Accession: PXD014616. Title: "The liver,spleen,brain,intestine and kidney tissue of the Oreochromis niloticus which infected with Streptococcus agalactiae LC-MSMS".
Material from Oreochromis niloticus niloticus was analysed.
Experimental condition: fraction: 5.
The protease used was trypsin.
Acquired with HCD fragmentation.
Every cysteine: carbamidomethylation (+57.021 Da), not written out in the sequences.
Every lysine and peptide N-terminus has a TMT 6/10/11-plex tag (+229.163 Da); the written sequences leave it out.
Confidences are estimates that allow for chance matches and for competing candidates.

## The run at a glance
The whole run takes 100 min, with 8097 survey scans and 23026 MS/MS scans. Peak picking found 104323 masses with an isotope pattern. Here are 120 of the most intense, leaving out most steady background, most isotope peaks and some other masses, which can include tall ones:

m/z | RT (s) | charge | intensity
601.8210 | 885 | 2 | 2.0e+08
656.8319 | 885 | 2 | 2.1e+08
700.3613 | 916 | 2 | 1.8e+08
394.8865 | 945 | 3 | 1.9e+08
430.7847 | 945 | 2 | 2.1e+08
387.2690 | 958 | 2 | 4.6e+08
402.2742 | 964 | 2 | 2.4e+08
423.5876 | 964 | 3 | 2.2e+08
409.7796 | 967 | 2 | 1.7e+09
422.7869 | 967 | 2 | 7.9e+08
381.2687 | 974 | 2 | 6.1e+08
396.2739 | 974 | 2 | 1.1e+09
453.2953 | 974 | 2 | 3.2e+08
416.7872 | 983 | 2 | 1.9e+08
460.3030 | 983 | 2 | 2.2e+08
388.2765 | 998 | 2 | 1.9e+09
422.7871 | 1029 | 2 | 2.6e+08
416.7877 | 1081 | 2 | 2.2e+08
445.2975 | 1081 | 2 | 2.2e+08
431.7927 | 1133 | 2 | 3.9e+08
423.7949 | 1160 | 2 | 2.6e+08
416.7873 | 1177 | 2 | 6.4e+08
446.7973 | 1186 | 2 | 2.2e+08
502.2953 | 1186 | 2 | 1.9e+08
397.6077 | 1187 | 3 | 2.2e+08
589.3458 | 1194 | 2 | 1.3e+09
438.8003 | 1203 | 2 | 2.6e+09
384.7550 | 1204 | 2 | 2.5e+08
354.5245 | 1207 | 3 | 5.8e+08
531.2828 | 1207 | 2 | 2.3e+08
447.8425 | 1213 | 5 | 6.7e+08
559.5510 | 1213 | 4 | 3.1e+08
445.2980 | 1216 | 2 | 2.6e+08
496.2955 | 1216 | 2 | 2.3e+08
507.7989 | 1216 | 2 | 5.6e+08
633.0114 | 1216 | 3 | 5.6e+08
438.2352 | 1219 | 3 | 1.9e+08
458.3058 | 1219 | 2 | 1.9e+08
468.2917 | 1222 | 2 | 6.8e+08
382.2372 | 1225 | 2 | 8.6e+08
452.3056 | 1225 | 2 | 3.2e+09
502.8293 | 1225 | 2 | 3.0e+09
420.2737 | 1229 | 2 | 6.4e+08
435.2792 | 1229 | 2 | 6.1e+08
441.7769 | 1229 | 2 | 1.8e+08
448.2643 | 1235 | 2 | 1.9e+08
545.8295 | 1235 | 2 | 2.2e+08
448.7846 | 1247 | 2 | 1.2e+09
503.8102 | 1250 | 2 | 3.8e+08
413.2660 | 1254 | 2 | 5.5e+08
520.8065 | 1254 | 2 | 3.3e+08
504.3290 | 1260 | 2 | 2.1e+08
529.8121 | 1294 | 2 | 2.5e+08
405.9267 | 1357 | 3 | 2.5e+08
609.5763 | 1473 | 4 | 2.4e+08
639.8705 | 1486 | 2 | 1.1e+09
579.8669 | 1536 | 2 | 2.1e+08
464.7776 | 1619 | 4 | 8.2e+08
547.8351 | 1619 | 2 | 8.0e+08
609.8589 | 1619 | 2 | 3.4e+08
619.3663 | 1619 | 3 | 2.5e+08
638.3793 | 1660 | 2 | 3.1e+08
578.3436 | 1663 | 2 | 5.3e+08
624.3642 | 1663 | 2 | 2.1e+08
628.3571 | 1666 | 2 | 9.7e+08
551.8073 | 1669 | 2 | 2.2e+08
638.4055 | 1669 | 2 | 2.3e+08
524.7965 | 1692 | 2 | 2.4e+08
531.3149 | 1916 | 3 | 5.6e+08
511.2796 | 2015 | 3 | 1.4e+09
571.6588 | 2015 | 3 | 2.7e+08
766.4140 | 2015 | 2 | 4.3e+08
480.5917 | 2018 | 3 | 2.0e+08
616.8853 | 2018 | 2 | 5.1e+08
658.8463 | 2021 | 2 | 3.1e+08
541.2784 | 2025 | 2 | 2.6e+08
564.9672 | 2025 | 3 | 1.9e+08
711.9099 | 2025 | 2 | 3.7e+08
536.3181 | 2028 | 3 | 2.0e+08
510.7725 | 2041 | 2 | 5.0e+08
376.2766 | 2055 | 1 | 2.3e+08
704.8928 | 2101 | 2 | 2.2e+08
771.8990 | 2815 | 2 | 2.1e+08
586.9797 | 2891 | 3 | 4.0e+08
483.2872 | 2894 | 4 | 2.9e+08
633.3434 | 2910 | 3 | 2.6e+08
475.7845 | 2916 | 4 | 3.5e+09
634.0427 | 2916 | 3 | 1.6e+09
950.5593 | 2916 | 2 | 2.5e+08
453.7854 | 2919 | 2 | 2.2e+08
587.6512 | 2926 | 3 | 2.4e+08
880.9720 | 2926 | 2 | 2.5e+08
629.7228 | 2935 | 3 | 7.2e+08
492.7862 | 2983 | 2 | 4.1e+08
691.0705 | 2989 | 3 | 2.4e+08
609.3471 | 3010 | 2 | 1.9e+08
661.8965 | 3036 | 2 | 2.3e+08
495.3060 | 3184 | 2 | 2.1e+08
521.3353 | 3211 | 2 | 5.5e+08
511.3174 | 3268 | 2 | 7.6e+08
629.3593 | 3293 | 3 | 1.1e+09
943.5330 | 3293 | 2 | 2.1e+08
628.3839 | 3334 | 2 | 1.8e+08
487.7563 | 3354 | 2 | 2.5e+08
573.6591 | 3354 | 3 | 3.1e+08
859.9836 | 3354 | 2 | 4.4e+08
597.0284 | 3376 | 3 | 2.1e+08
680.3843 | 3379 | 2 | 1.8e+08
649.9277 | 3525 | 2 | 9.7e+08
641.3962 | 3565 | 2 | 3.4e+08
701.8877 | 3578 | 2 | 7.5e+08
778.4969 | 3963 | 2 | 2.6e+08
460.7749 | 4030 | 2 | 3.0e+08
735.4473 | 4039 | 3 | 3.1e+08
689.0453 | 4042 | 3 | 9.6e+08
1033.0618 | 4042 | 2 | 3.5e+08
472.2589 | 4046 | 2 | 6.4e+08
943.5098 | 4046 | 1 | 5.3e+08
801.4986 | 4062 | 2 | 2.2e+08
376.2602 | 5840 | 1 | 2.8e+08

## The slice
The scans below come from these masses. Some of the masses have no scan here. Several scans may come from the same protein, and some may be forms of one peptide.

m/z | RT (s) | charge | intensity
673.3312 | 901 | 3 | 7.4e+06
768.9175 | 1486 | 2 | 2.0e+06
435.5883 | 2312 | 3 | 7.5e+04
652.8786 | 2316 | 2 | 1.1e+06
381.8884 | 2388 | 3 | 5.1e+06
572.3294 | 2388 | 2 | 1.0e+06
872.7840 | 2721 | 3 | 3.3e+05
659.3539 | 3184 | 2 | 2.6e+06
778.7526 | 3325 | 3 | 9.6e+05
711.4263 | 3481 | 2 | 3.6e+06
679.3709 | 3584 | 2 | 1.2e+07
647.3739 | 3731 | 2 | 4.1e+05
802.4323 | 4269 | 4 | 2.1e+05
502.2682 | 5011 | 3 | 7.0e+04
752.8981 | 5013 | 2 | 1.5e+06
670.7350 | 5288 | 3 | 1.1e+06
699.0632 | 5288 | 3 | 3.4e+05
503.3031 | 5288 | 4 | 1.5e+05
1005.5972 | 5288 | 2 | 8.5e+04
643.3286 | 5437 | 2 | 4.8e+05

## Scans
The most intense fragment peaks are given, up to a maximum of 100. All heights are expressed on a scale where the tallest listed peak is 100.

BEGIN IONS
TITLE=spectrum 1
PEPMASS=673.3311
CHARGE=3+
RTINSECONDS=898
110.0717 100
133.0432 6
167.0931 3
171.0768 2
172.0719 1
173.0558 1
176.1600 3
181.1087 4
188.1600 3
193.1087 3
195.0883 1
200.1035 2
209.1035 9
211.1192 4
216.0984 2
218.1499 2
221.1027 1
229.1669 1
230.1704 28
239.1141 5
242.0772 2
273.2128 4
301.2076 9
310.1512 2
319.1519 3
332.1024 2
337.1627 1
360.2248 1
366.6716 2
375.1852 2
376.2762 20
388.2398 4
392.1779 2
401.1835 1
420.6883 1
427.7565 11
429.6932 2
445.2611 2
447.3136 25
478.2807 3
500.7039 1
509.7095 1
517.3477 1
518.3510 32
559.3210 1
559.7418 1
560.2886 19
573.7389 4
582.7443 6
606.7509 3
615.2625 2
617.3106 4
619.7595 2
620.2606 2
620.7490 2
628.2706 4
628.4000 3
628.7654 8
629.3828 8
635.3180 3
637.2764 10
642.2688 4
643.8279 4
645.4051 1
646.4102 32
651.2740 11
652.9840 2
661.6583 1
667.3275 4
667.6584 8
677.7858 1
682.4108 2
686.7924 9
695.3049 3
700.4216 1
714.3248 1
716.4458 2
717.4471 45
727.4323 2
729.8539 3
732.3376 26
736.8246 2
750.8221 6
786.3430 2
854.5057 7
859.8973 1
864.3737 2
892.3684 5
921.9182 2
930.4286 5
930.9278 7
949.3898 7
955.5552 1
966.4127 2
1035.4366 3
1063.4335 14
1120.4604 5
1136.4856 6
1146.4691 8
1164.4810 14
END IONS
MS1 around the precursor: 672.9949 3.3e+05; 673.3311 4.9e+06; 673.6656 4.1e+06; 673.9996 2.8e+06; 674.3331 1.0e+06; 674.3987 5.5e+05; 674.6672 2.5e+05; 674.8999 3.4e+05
Proposed peptides: {"ASGDGDCGNTHAQAAK": "near certain, 99%"}
From: Triokinase/FMN cyclase (TKFC, I3IV90)
Fragment ions:
110.0717: H immonium
133.0432: C(cam) immonium
172.0719: internal-GN
173.0558: internal-GD
181.1087: internal-HA-CO
200.1035: internal-AQ
209.1035: internal-HA
211.1192: internal-TH-CO
216.0984: internal-NT
221.1027: internal-TH-H2O
230.1704: intact tag
239.1141: internal-TH
273.2128: a1
301.2076: b1
310.1512: internal-THA
332.1024: internal-CGN
337.1627: internal-HAQ
376.2762: y1
388.2398: b2
427.7565: y6(2+)
445.2611: b3
447.3136: y2
478.2807: y7(2+)
518.3510: y3
560.2886: b4
617.3106: b5
628.4000: y4-H2O
629.3828: y4-NH3
635.3180: y10-NH3(2+)
642.2688: b11-H2O(2+)
643.8279: y10(2+)
646.4102: y4
651.2740: b11(2+)
667.3275: precursor-H2O(3+)
667.6584: precursor-NH3(3+)
677.7858: b12-H2O(2+)
686.7924: b12(2+)
700.4216: y5-NH3
714.3248: b6-H2O
717.4471: y5
729.8539: y12(2+)
732.3376: b6
750.8221: b13(2+)
786.3430: b14(2+)
854.5057: y6
864.3737: a7
892.3684: b7
949.3898: b8
955.5552: y7
1035.4366: a9
1063.4335: b9
1136.4856: a10
1146.4691: b10-H2O
1164.4810: b10

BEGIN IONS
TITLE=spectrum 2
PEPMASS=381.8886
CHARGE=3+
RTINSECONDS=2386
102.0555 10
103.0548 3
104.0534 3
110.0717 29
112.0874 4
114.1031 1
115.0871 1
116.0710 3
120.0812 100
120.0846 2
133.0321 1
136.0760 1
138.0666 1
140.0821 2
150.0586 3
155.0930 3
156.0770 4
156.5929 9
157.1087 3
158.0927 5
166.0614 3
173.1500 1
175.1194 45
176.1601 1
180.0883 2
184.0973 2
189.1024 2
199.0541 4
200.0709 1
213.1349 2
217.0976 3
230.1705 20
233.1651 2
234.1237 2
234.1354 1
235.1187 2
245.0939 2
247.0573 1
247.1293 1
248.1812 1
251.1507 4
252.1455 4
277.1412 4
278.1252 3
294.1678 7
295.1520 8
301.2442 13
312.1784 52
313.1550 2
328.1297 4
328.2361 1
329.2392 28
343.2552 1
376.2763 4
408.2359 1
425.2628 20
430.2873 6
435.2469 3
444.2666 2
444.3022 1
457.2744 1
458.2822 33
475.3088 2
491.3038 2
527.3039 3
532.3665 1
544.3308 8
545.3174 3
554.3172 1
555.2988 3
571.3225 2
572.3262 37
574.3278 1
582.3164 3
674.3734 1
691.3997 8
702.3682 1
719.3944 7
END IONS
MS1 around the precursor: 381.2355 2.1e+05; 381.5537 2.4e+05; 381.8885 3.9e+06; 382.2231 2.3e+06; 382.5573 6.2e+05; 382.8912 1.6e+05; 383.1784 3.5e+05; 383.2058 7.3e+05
Proposed peptides: {"VENFIHR": "near certain, 99%"}
From: Phosphatidylinositol transfer protein beta isoform (PITPNB, A0A669E9L9)
Fragment ions:
102.0555: E immonium
110.0717: H immonium
112.0874: R-NH3 immonium
120.0812: F immonium
156.5929: y2(2+)
157.1087: y1-H2O
158.0927: y1-NH3
175.1194: y1
213.1349: y3(2+)
230.1705: intact tag
251.1507: internal-IH
294.1678: y2-H2O
295.1520: y2-NH3
301.2442: a1
312.1784: y2
329.2392: b1
408.2359: y3-NH3
425.2628: y3
430.2873: a2
458.2822: b2
544.3308: a3
554.3172: b3-H2O
555.2988: b3-NH3
572.3262: b3
691.3997: a4
702.3682: b4-NH3
719.3944: b4

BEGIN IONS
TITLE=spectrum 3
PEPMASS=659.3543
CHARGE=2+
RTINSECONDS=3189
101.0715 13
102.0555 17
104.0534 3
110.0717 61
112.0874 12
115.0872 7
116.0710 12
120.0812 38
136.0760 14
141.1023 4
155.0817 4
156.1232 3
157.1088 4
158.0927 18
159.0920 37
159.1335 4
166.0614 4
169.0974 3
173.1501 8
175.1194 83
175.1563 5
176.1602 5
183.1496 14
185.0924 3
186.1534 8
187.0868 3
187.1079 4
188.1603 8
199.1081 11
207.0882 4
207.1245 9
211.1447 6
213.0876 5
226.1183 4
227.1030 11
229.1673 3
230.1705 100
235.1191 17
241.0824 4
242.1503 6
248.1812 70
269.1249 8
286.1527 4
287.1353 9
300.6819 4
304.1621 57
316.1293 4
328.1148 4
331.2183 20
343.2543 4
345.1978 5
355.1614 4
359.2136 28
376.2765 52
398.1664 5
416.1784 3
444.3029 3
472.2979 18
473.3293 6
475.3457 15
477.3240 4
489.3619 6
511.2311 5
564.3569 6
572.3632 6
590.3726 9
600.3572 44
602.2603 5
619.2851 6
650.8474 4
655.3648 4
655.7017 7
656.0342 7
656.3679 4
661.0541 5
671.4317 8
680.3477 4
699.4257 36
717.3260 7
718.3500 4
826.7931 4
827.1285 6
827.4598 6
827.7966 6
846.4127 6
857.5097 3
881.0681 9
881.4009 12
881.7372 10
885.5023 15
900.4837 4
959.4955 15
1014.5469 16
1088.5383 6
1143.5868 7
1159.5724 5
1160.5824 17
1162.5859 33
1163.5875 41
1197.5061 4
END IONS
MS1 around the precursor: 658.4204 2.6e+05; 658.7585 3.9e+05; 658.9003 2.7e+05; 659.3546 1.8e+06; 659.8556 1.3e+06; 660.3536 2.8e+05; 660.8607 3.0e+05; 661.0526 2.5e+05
Proposed peptides: {"ELQVWEER": "near certain, 99%"}
From: 5'-nucleotidase, cytosolic II, like 1 (NT5DC4, A0A669EV69)
Fragment ions:
101.0715: Q immonium
102.0555: E immonium
112.0874: R-NH3 immonium
157.1088: y1-H2O
158.0927: y1-NH3
159.0920: W immonium
175.1194: y1
230.1705: intact tag
286.1527: y2-H2O
287.1353: y2-NH3
304.1621: y2
331.2183: a1
359.2136: b1
416.1784: y3-NH3
444.3029: a2
472.2979: b2
572.3632: a3
600.3572: b3
602.2603: y4-NH3
619.2851: y4
650.8474: precursor-NH3(2+)
671.4317: a4
699.4257: b4
718.3500: y5
846.4127: y6
857.5097: a5
885.5023: b5
959.4955: y7
1014.5469: b6
1143.5868: b7

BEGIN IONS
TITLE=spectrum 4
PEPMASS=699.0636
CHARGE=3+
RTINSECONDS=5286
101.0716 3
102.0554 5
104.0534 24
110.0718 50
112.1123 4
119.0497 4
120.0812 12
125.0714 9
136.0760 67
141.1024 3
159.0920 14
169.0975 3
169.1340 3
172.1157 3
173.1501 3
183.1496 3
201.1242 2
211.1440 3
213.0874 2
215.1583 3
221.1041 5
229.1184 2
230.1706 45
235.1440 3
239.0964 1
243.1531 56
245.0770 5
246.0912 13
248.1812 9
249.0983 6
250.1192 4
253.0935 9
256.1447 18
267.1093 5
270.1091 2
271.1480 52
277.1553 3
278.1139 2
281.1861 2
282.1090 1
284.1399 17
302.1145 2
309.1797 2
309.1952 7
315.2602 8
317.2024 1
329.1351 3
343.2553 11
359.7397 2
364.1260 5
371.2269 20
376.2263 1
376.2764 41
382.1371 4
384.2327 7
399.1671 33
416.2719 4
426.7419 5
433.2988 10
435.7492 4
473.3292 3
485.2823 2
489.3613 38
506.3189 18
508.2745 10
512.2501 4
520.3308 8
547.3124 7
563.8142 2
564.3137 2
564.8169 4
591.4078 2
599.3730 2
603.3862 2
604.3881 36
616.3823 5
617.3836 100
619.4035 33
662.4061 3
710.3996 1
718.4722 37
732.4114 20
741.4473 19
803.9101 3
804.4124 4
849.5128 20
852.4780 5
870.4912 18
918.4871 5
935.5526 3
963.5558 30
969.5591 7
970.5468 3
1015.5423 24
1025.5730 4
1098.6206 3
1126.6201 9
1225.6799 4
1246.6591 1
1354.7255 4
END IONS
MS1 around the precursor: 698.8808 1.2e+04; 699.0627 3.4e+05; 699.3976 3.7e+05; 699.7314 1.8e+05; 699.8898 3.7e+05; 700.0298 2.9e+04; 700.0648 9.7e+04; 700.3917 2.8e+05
Proposed peptides: {"IYIVMNYVEHDLK": "near certain, 99%"}
From: cyclin-dependent kinase (CDK11B, I3JH68)
Fragment ions:
102.0554: E immonium
104.0534: M immonium
110.0718: H immonium
136.0760: Y immonium
201.1242: internal-VE-CO
229.1184: internal-VE
230.1706: intact tag
246.0912: internal-MN
249.0983: internal-EH-H2O
250.1192: internal-NY-CO
253.0935: internal-HD
267.1093: internal-EH
277.1553: internal-YI
278.1139: internal-NY
315.2602: a1
343.2553: b1
364.1260: internal-EHD-H2O
371.2269: y4(2+)
376.2263: internal-YIV
376.2764: y1
382.1371: internal-EHD
426.7419: y5-H2O(2+)
435.7492: y5(2+)
485.2823: y6(2+)
489.3613: y2
506.3189: b2
591.4078: a3
604.3881: y3
619.4035: b3
718.4722: b4
741.4473: y4
803.9101: b11(2+)
804.4124: b11(2+)+i
849.5128: b5
852.4780: y5-H2O
870.4912: y5
963.5558: b6
969.5591: y6
1098.6206: a7
1126.6201: b7
1225.6799: b8
1246.6591: y8
1354.7255: b9

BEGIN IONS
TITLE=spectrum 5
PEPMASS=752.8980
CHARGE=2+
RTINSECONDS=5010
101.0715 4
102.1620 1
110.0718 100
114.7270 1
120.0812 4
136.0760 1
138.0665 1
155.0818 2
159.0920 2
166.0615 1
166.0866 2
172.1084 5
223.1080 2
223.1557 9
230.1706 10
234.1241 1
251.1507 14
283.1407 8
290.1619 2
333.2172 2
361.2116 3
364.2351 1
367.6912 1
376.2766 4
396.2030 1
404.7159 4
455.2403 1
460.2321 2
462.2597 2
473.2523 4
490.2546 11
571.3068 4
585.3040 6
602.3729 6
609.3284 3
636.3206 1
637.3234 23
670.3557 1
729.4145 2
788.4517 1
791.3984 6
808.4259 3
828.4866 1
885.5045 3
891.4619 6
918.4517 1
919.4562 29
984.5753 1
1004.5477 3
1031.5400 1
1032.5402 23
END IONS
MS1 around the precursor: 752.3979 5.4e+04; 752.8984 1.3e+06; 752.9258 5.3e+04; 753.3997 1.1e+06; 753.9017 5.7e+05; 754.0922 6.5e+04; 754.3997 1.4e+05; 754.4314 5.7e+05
Proposed peptides: {"MEFPGQLHLGF": "near certain, 99%"}
From: E1 ubiquitin-activating enzyme (uba1, A0A669DHN8)
Fragment ions:
101.0715: Q immonium
110.0718: H immonium
120.0812: F immonium
155.0818: internal-PG
166.0866: y1
223.1080: y2
223.1557: internal-LH-CO
230.1706: intact tag
251.1507: internal-LH
283.1407: internal-PGQ
333.2172: a1
361.2116: b1
364.2351: internal-LHL
455.2403: y4-H2O
462.2597: a2
473.2523: y4
490.2546: b2
585.3040: b8(2+)
609.3284: a3
637.3234: b3
670.3557: b10(2+)
791.3984: b5
891.4619: a6
919.4562: b6
1004.5477: a7
1032.5402: b7

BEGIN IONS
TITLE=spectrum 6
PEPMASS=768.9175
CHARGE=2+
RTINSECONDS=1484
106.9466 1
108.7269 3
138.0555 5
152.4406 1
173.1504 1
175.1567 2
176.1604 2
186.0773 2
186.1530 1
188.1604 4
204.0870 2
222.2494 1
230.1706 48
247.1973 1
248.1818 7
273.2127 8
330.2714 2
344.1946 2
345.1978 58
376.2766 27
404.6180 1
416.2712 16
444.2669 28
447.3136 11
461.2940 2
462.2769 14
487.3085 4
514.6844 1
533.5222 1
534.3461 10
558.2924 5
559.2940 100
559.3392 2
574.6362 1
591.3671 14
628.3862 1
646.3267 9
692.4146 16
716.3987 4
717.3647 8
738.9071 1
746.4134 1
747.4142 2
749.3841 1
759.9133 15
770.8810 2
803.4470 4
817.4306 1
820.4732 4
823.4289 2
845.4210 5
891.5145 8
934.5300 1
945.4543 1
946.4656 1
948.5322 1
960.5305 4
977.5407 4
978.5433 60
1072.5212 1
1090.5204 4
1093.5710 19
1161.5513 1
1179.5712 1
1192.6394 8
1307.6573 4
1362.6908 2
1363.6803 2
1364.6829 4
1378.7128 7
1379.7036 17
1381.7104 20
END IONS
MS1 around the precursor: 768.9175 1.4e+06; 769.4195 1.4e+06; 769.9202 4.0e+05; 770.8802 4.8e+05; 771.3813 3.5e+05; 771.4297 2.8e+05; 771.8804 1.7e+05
Proposed peptides: {"DVN(deam)SAQTGSAK": "near certain, 99%"}
From: E1 ubiquitin-activating enzyme (uba1, A0A669DHN8)
Fragment ions:
230.1706: intact tag
345.1978: b1
376.2766: y1
416.2712: a2
444.2669: b2
447.3136: y2
534.3461: y3
559.2940: b3
591.3671: y4
646.3267: b4
692.4146: y5
717.3647: b5
759.9133: precursor-H2O(2+)
803.4470: y6-NH3
817.4306: a6
820.4732: y6
845.4210: b6
891.5145: y7
946.4656: b7
960.5305: y8-H2O
978.5433: y8
1072.5212: b9-H2O
1090.5204: b9
1093.5710: y9
1161.5513: b10
1192.6394: y10

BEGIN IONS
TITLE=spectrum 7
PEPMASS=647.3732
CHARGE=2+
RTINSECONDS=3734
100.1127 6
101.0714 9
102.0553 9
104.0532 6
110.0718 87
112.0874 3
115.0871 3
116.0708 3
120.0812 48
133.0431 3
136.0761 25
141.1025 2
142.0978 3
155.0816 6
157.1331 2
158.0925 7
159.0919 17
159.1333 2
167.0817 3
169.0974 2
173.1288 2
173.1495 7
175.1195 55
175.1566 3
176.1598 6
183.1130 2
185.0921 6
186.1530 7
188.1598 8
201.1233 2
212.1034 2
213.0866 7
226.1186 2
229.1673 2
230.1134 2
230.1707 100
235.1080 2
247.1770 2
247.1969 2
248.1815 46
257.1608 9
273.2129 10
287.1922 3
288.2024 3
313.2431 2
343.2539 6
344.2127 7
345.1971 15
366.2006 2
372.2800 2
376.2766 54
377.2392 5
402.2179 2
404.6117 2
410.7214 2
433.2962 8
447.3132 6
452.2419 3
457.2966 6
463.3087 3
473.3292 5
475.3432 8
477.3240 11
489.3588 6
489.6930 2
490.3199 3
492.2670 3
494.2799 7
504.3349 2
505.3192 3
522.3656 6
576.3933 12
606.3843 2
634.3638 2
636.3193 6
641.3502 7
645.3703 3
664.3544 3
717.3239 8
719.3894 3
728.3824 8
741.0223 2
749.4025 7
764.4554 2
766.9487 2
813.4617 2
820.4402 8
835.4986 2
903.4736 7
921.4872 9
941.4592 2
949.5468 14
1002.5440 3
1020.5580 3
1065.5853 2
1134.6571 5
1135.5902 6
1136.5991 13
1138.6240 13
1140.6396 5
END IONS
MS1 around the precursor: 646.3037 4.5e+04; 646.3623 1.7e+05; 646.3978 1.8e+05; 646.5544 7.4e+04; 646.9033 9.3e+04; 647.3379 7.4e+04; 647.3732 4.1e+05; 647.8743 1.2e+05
Proposed peptides: {"DGFSLATVVR": "very likely, 90%"}
From: Myosin XVIIIA (MYO18A, A0A669DYK7)
Fragment ions:
112.0874: R-NH3 immonium
120.0812: F immonium
158.0925: y1-NH3
175.1195: y1
230.1707: intact tag
257.1608: y2-NH3
345.1971: b1
402.2179: b2
636.3193: b4
749.4025: b5
820.4402: b6
903.4736: b7-H2O
921.4872: b7
949.5468: y9
1002.5440: b8-H2O
1020.5580: b8

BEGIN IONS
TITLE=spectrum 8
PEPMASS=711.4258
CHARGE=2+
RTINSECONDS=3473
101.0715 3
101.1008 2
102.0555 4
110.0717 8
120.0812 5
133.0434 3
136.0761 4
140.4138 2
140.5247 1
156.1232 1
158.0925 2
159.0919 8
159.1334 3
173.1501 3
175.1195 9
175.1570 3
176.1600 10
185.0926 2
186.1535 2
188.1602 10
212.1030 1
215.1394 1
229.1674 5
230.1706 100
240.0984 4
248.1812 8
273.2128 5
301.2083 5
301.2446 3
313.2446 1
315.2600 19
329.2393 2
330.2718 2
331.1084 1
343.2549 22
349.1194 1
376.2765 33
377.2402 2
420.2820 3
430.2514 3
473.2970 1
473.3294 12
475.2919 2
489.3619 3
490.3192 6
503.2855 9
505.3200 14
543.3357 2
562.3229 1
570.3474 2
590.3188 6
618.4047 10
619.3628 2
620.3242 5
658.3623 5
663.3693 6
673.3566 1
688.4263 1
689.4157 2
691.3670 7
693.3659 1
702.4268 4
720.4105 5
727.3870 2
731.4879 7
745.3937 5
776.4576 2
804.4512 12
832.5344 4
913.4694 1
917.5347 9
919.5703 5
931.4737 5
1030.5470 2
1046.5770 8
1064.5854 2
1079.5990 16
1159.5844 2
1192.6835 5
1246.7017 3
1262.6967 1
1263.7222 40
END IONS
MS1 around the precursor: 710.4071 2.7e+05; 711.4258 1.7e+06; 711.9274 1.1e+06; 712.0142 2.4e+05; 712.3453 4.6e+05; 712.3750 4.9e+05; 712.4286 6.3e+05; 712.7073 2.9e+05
Proposed peptides: {"ICSTLLEK": "near certain, 99%"}
From: Triokinase/FMN cyclase (TKFC, I3IV90)
Fragment ions:
102.0555: E immonium
133.0434: C(cam) immonium
230.1706: intact tag
315.2600: a1
331.1084: internal-CST-H2O
343.2549: b1
349.1194: internal-CST
376.2765: y1
475.2919: a2
503.2855: b2
505.3200: y2
562.3229: a3
590.3188: b3
618.4047: y3
663.3693: a4
673.3566: b4-H2O
691.3670: b4
702.4268: precursor-H2O(2+)
731.4879: y4
776.4576: a5
804.4512: b5
832.5344: y5
917.5347: b6
919.5703: y6
1046.5770: b7
1079.5990: y7

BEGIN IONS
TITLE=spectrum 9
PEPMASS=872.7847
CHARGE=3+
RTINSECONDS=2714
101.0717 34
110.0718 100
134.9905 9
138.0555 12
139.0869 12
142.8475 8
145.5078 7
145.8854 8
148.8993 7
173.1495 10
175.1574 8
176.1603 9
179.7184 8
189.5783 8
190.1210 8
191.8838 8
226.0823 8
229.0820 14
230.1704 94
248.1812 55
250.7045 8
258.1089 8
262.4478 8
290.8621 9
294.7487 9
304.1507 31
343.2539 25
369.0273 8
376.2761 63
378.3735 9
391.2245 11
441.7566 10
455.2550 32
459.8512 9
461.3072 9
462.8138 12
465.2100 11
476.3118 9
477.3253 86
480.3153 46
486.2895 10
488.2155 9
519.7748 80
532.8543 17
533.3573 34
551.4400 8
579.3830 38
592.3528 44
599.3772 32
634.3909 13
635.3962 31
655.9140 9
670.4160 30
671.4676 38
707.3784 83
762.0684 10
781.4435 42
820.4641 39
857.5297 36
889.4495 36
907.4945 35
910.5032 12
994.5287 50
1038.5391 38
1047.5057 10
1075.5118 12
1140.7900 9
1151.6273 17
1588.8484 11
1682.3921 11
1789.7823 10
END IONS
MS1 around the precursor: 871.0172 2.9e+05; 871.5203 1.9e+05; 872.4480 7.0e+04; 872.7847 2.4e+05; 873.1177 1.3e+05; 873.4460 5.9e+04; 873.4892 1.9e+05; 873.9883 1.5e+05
Proposed peptides: {"IHVSDQELQNNNSSIDDTK isolated at M+1": "very likely, 95%"}
From: E1 ubiquitin-activating enzyme (uba1, A0A669DHN8)
Fragment ions:
101.0717: Q immonium
110.0718: H immonium
230.1704: intact tag
258.1089: internal-QE
343.2539: b1
376.2761: y1
391.2245: b5(2+)
455.2550: b6(2+)
477.3253: y2
480.3153: b2
519.7748: b7(2+)
579.3830: b3
592.3528: y3
707.3784: y4
781.4435: b5
820.4641: y5
907.4945: y6
994.5287: y7
1038.5391: b7
1151.6273: b8

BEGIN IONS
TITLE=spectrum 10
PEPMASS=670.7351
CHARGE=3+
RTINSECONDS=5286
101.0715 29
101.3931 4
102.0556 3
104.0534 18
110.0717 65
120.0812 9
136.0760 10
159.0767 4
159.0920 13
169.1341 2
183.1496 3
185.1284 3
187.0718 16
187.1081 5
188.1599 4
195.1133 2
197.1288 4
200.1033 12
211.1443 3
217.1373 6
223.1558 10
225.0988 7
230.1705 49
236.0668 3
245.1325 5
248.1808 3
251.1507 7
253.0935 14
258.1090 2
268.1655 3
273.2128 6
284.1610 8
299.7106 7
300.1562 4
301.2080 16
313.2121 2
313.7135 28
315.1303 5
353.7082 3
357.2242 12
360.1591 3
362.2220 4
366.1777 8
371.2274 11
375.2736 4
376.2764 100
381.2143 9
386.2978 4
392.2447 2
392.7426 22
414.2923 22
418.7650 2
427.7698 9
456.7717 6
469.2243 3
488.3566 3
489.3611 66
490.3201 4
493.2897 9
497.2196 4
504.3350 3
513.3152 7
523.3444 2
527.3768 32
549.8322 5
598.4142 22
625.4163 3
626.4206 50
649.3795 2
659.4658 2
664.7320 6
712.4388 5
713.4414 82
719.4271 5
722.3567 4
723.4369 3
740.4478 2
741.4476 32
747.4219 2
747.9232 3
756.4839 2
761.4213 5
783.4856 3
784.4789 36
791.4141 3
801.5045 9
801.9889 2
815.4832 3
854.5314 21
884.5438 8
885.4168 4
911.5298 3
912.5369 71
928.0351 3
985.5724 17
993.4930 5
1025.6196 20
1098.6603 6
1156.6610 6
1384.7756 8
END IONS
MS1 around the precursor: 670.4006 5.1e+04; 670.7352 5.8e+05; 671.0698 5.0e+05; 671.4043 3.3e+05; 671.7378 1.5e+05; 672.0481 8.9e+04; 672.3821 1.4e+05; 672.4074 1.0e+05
Proposed peptides: {"ALLADAQIMLDHIK": "near certain, 99%"}
From: Myosin XVIIIA (MYO18A, A0A669DYK7)
Fragment ions:
101.0715: Q immonium
104.0534: M immonium
110.0717: H immonium
159.0767: internal-AD-CO
185.1284: internal-LA
187.0718: internal-AD
200.1033: internal-AQ
217.1373: internal-IM-CO
223.1558: internal-HI-CO
225.0988: internal-DH-CO
230.1705: intact tag
245.1325: internal-IM
251.1507: internal-HI
253.0935: internal-DH
258.1090: internal-ADA
273.2128: a1
300.1562: internal-LAD
301.2080: b1
313.7135: y3(2+)
315.1303: internal-DAQ
360.1591: internal-MLD
362.2220: y4-H2O(2+)
366.1777: internal-LDH
371.2274: y4(2+)
376.2764: y1
386.2978: a2
414.2923: b2
418.7650: y5-H2O(2+)
427.7698: y5(2+)
489.3611: y2
493.2897: y6(2+)
497.2196: internal-MLDH
527.3768: b3
549.8322: y7(2+)
598.4142: b4
626.4206: y3
649.3795: y9(2+)
664.7320: precursor-H2O(3+)
713.4414: b5
723.4369: y4-H2O
741.4476: y4
756.4839: a6
761.4213: b12(2+)
784.4789: b6
854.5314: y5
884.5438: a7
912.5369: b7
985.5724: y6
1025.6196: b8
1098.6603: y7
1156.6610: b9
1384.7756: b11

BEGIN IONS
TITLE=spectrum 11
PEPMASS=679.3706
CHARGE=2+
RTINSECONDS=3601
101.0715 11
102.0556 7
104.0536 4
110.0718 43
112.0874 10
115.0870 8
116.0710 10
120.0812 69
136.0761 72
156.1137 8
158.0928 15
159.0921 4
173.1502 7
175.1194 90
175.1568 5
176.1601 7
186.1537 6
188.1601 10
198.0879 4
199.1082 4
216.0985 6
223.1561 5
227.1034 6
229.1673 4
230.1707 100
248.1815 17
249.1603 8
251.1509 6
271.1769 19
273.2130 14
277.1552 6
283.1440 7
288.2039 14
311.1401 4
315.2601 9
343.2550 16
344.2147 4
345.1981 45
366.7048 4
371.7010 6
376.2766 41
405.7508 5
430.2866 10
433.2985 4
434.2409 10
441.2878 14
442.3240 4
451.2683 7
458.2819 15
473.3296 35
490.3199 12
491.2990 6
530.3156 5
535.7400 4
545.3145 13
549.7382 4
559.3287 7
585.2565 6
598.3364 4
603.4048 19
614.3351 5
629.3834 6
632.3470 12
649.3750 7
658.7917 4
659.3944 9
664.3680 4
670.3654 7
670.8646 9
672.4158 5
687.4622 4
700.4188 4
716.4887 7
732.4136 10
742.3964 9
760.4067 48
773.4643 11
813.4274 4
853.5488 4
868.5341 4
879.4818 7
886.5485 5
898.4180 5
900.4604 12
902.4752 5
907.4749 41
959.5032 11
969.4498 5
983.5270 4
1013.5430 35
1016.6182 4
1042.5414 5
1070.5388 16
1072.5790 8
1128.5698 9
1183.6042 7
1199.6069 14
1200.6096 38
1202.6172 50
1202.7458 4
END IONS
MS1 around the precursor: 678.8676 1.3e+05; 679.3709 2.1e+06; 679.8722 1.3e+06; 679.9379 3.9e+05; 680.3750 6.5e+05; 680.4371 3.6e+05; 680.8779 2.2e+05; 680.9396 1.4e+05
Proposed peptides: {"DLSSQFYLR": "near certain, 99%"}
From: E1 ubiquitin-activating enzyme (uba1, A0A669DHN8)
Fragment ions:
101.0715: Q immonium
112.0874: R-NH3 immonium
120.0812: F immonium
136.0761: Y immonium
158.0928: y1-NH3
175.1194: y1
198.0879: internal-SQ-H2O
216.0985: internal-SQ
230.1707: intact tag
249.1603: internal-YL-CO
271.1769: y2-NH3
277.1552: internal-YL
283.1440: internal-FY-CO
288.2039: y2
311.1401: internal-FY
345.1981: b1
430.2866: a2
434.2409: y3-NH3
451.2683: y3
458.2819: b2
545.3145: b3
598.3364: y4
614.3351: b4-H2O
632.3470: b4
670.3654: precursor-H2O(2+)
670.8646: precursor-NH3(2+)
732.4136: a5
742.3964: b5-H2O
760.4067: b5
813.4274: y6
879.4818: a6
900.4604: y7
907.4749: b6
1013.5430: y8
1042.5414: a7
1070.5388: b7

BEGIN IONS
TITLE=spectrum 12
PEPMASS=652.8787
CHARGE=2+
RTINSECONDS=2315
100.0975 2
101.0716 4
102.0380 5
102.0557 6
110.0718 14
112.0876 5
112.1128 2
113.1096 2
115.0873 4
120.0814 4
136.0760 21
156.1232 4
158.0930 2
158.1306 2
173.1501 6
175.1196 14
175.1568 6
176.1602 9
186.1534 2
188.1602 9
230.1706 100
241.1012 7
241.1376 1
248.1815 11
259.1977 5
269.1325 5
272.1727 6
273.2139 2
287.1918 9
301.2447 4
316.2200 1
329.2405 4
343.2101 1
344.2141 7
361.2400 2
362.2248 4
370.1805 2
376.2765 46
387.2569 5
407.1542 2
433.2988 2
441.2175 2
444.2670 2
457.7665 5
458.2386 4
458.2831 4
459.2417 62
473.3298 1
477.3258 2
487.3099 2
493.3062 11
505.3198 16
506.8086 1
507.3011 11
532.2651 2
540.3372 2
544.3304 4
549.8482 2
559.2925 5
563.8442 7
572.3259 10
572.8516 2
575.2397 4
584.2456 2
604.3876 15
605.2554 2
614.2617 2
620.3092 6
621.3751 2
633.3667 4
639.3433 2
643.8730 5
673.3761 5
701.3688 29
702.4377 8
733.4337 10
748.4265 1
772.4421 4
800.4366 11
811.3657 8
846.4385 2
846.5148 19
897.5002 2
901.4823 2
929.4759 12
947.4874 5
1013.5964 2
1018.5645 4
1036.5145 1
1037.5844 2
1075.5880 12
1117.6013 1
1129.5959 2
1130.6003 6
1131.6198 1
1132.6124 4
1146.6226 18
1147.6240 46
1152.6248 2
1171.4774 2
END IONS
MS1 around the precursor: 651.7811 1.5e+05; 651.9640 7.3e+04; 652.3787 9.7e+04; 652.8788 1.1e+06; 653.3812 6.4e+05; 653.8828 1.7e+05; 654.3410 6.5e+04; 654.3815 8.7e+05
Proposed peptides: {"GGDIEVEK": "near certain, 99%"}
From: Myosin XVIIIA (MYO18A, A0A669DYK7)
Fragment ions:
102.0557: E immonium
230.1706: intact tag
259.1977: a1
287.1918: b1
316.2200: a2
344.2141: b2
376.2765: y1
459.2417: b3
487.3099: y2-H2O
505.3198: y2
544.3304: a4
572.3259: b4
604.3876: y3
643.8730: precursor-H2O(2+)
673.3761: a5
701.3688: b5
733.4337: y4
772.4421: a6
800.4366: b6
846.5148: y5
901.4823: a7
929.4759: b7
1018.5645: y7

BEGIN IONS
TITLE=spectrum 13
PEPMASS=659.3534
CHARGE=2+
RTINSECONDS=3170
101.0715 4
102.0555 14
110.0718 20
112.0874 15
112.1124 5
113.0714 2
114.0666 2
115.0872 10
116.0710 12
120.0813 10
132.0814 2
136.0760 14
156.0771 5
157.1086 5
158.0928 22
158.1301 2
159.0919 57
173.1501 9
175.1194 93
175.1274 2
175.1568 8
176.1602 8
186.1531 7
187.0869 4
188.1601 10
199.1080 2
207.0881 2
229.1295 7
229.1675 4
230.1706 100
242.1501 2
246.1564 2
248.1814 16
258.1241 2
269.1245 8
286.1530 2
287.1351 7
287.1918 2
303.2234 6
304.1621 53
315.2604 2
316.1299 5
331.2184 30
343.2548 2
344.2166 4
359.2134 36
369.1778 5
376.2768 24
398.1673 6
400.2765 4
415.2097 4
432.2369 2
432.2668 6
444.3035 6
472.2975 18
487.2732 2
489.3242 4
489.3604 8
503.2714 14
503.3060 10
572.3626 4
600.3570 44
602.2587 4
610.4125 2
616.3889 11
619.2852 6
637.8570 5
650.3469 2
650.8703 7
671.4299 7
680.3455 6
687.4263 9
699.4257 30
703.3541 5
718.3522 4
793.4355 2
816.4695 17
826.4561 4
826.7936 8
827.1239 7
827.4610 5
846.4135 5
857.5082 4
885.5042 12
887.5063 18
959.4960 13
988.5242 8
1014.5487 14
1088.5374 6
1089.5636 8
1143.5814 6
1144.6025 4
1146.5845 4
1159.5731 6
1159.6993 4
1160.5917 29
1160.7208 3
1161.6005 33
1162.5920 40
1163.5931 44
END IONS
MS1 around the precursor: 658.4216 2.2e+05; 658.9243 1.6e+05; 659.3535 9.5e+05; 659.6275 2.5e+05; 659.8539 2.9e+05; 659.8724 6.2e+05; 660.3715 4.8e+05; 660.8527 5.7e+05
The same precursor as scan 3 and at about the same time. The peaks in common include scan 3's b6, b7, y1, y2, y4, y5, y6 and y7.
Proposed peptides: {"ELQVWEER": "near certain, 99%"}
From: 5'-nucleotidase, cytosolic II, like 1 (NT5DC4, A0A669EV69)
Fragment ions:
101.0715: Q immonium
102.0555: E immonium
112.0874: R-NH3 immonium
157.1086: y1-H2O
158.0928: y1-NH3
159.0919: W immonium
175.1194: y1
230.1706: intact tag
286.1530: y2-H2O
287.1351: y2-NH3
304.1621: y2
331.2184: a1
359.2134: b1
444.3035: a2
472.2975: b2
572.3626: a3
600.3570: b3
602.2587: y4-NH3
619.2852: y4
650.3469: precursor-H2O(2+)
671.4299: a4
699.4257: b4
718.3522: y5
846.4135: y6
857.5082: a5
885.5042: b5
959.4960: y7
1014.5487: b6
1143.5814: b7

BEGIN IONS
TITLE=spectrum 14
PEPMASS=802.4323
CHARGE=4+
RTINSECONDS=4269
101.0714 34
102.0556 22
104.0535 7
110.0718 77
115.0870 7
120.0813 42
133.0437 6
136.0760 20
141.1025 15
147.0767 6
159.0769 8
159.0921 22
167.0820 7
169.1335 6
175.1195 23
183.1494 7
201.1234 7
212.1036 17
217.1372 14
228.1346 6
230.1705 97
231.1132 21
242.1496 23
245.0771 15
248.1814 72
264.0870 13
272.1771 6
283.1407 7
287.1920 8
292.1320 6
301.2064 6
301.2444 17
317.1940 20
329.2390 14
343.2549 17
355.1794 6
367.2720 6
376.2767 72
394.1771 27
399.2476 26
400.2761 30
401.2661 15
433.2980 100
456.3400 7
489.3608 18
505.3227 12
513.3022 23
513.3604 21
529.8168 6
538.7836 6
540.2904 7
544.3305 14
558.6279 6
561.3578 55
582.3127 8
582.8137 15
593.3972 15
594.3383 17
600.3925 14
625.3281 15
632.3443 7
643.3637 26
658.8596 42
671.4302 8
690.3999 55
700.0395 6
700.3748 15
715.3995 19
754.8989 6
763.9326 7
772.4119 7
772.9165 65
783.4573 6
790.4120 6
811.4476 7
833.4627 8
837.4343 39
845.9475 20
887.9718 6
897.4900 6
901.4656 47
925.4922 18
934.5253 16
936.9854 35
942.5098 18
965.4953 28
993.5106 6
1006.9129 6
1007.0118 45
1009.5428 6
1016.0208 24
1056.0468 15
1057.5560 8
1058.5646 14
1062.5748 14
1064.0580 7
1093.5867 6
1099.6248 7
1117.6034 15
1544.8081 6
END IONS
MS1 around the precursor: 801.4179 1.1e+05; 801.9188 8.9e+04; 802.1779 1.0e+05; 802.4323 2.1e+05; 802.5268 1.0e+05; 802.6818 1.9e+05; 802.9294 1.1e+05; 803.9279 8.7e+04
Proposed peptides: {"VKDQEEELDEQAGTIQMLEQGK isolated at M+1": "near certain, 99%"}
From: Myosin XVIIIA (MYO18A, A0A669DYK7)
Fragment ions:
101.0714: Q immonium
102.0556: E immonium
104.0535: M immonium
230.1705: intact tag
301.2444: a1
329.2390: b1
376.2767: y1
401.2661: b3(2+)
433.2980: y2
529.8168: b5(2+)
544.3305: y3-NH3
561.3578: y3
594.3383: b6(2+)
658.8596: b7(2+)
690.3999: y4
715.3995: b8(2+)
772.9165: b9(2+)
837.4343: b10(2+)
901.4656: b11(2+)
934.5253: y6
936.9854: b12(2+)
965.4953: b13(2+)
1007.0118: b14-H2O(2+)
1016.0208: b14(2+)
1062.5748: y7
1064.0580: b15-NH3(2+)

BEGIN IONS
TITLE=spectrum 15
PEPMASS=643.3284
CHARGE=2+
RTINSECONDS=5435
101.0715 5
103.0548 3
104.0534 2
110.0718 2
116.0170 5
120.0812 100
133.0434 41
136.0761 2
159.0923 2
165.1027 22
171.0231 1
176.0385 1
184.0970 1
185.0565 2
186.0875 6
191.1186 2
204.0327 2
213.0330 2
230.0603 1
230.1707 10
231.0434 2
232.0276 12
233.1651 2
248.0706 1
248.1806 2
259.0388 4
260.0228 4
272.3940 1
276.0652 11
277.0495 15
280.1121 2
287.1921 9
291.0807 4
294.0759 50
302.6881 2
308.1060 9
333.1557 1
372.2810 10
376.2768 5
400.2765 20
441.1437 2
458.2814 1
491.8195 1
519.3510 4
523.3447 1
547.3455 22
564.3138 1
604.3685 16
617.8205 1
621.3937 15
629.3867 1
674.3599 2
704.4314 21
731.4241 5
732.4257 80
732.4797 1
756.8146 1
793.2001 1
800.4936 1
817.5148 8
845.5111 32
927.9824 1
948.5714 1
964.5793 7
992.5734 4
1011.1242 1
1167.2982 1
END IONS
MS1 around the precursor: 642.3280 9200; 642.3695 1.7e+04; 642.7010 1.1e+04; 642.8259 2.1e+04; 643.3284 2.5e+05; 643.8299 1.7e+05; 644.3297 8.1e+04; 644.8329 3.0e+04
Proposed peptides: {"GLFGQLFCD": "near certain, 99%"}
From: E1 ubiquitin-activating enzyme (uba1, A0A669DHN8)
Fragment ions:
101.0715: Q immonium
120.0812: F immonium
133.0434: C(cam) immonium
186.0875: internal-GQ
230.1707: intact tag
276.0652: y2-H2O
280.1121: internal-FC-CO
287.1921: b1
294.0759: y2
308.1060: internal-FC
333.1557: internal-FGQ
372.2810: a2
400.2765: b2
441.1437: y3
519.3510: a3
547.3455: b3
604.3685: b4
704.4314: a5
732.4257: b5
817.5148: a6
845.5111: b6
964.5793: a7
992.5734: b7

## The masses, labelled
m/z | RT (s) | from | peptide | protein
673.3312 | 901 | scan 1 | ASGDGDCGNTHAQAAK | TKFC
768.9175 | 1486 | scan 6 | DVN(deam)SAQTGSAK | uba1
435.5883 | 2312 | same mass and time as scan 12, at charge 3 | GGDIEVEK | MYO18A
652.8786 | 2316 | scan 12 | GGDIEVEK | MYO18A
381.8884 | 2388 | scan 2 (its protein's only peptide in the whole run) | VENFIHR | PITPNB (rests on one peptide)
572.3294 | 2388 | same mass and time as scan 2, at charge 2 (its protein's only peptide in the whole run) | VENFIHR | PITPNB (rests on one peptide)
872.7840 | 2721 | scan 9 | IHVSDQELQNNNSSIDDTK isolated at M+1 | uba1
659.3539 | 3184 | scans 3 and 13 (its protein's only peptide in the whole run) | ELQVWEER | NT5DC4 (rests on one peptide)
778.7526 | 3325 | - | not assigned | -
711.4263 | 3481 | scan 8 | ICSTLLEK | TKFC
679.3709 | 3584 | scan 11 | DLSSQFYLR | uba1
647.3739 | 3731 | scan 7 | DGFSLATVVR | MYO18A
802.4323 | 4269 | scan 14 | VKDQEEELDEQAGTIQMLEQGK isolated at M+1 | MYO18A
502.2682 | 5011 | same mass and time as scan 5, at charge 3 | MEFPGQLHLGF | uba1
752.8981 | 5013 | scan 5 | MEFPGQLHLGF | uba1
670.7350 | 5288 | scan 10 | ALLADAQIMLDHIK | MYO18A
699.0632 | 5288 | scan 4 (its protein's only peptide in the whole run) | IYIVMNYVEHDLK | CDK11B (rests on one peptide)
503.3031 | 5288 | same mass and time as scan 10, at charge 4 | ALLADAQIMLDHIK | MYO18A
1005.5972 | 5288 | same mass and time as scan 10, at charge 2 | ALLADAQIMLDHIK | MYO18A
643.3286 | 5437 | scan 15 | GLFGQLFCD | uba1

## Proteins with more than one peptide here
- Scans 1 and 8: 2 peptides of Triokinase/FMN cyclase (TKFC, I3IV90). These scans cover residues 382-389 and 399-414 of its 580 residues.
- Scans 5, 6, 9, 11 and 15: 5 peptides of E1 ubiquitin-activating enzyme (uba1, A0A669DHN8). These scans cover residues 139-147, 221-229, 351-361, 392-402 and 835-853 of its 1085 residues.
- Scans 7, 10, 12 and 14: 4 peptides of Myosin XVIIIA (MYO18A, A0A669DYK7). These scans cover residues 376-385, 1534-1555, 1628-1635 and 1646-1659 of its 2472 residues.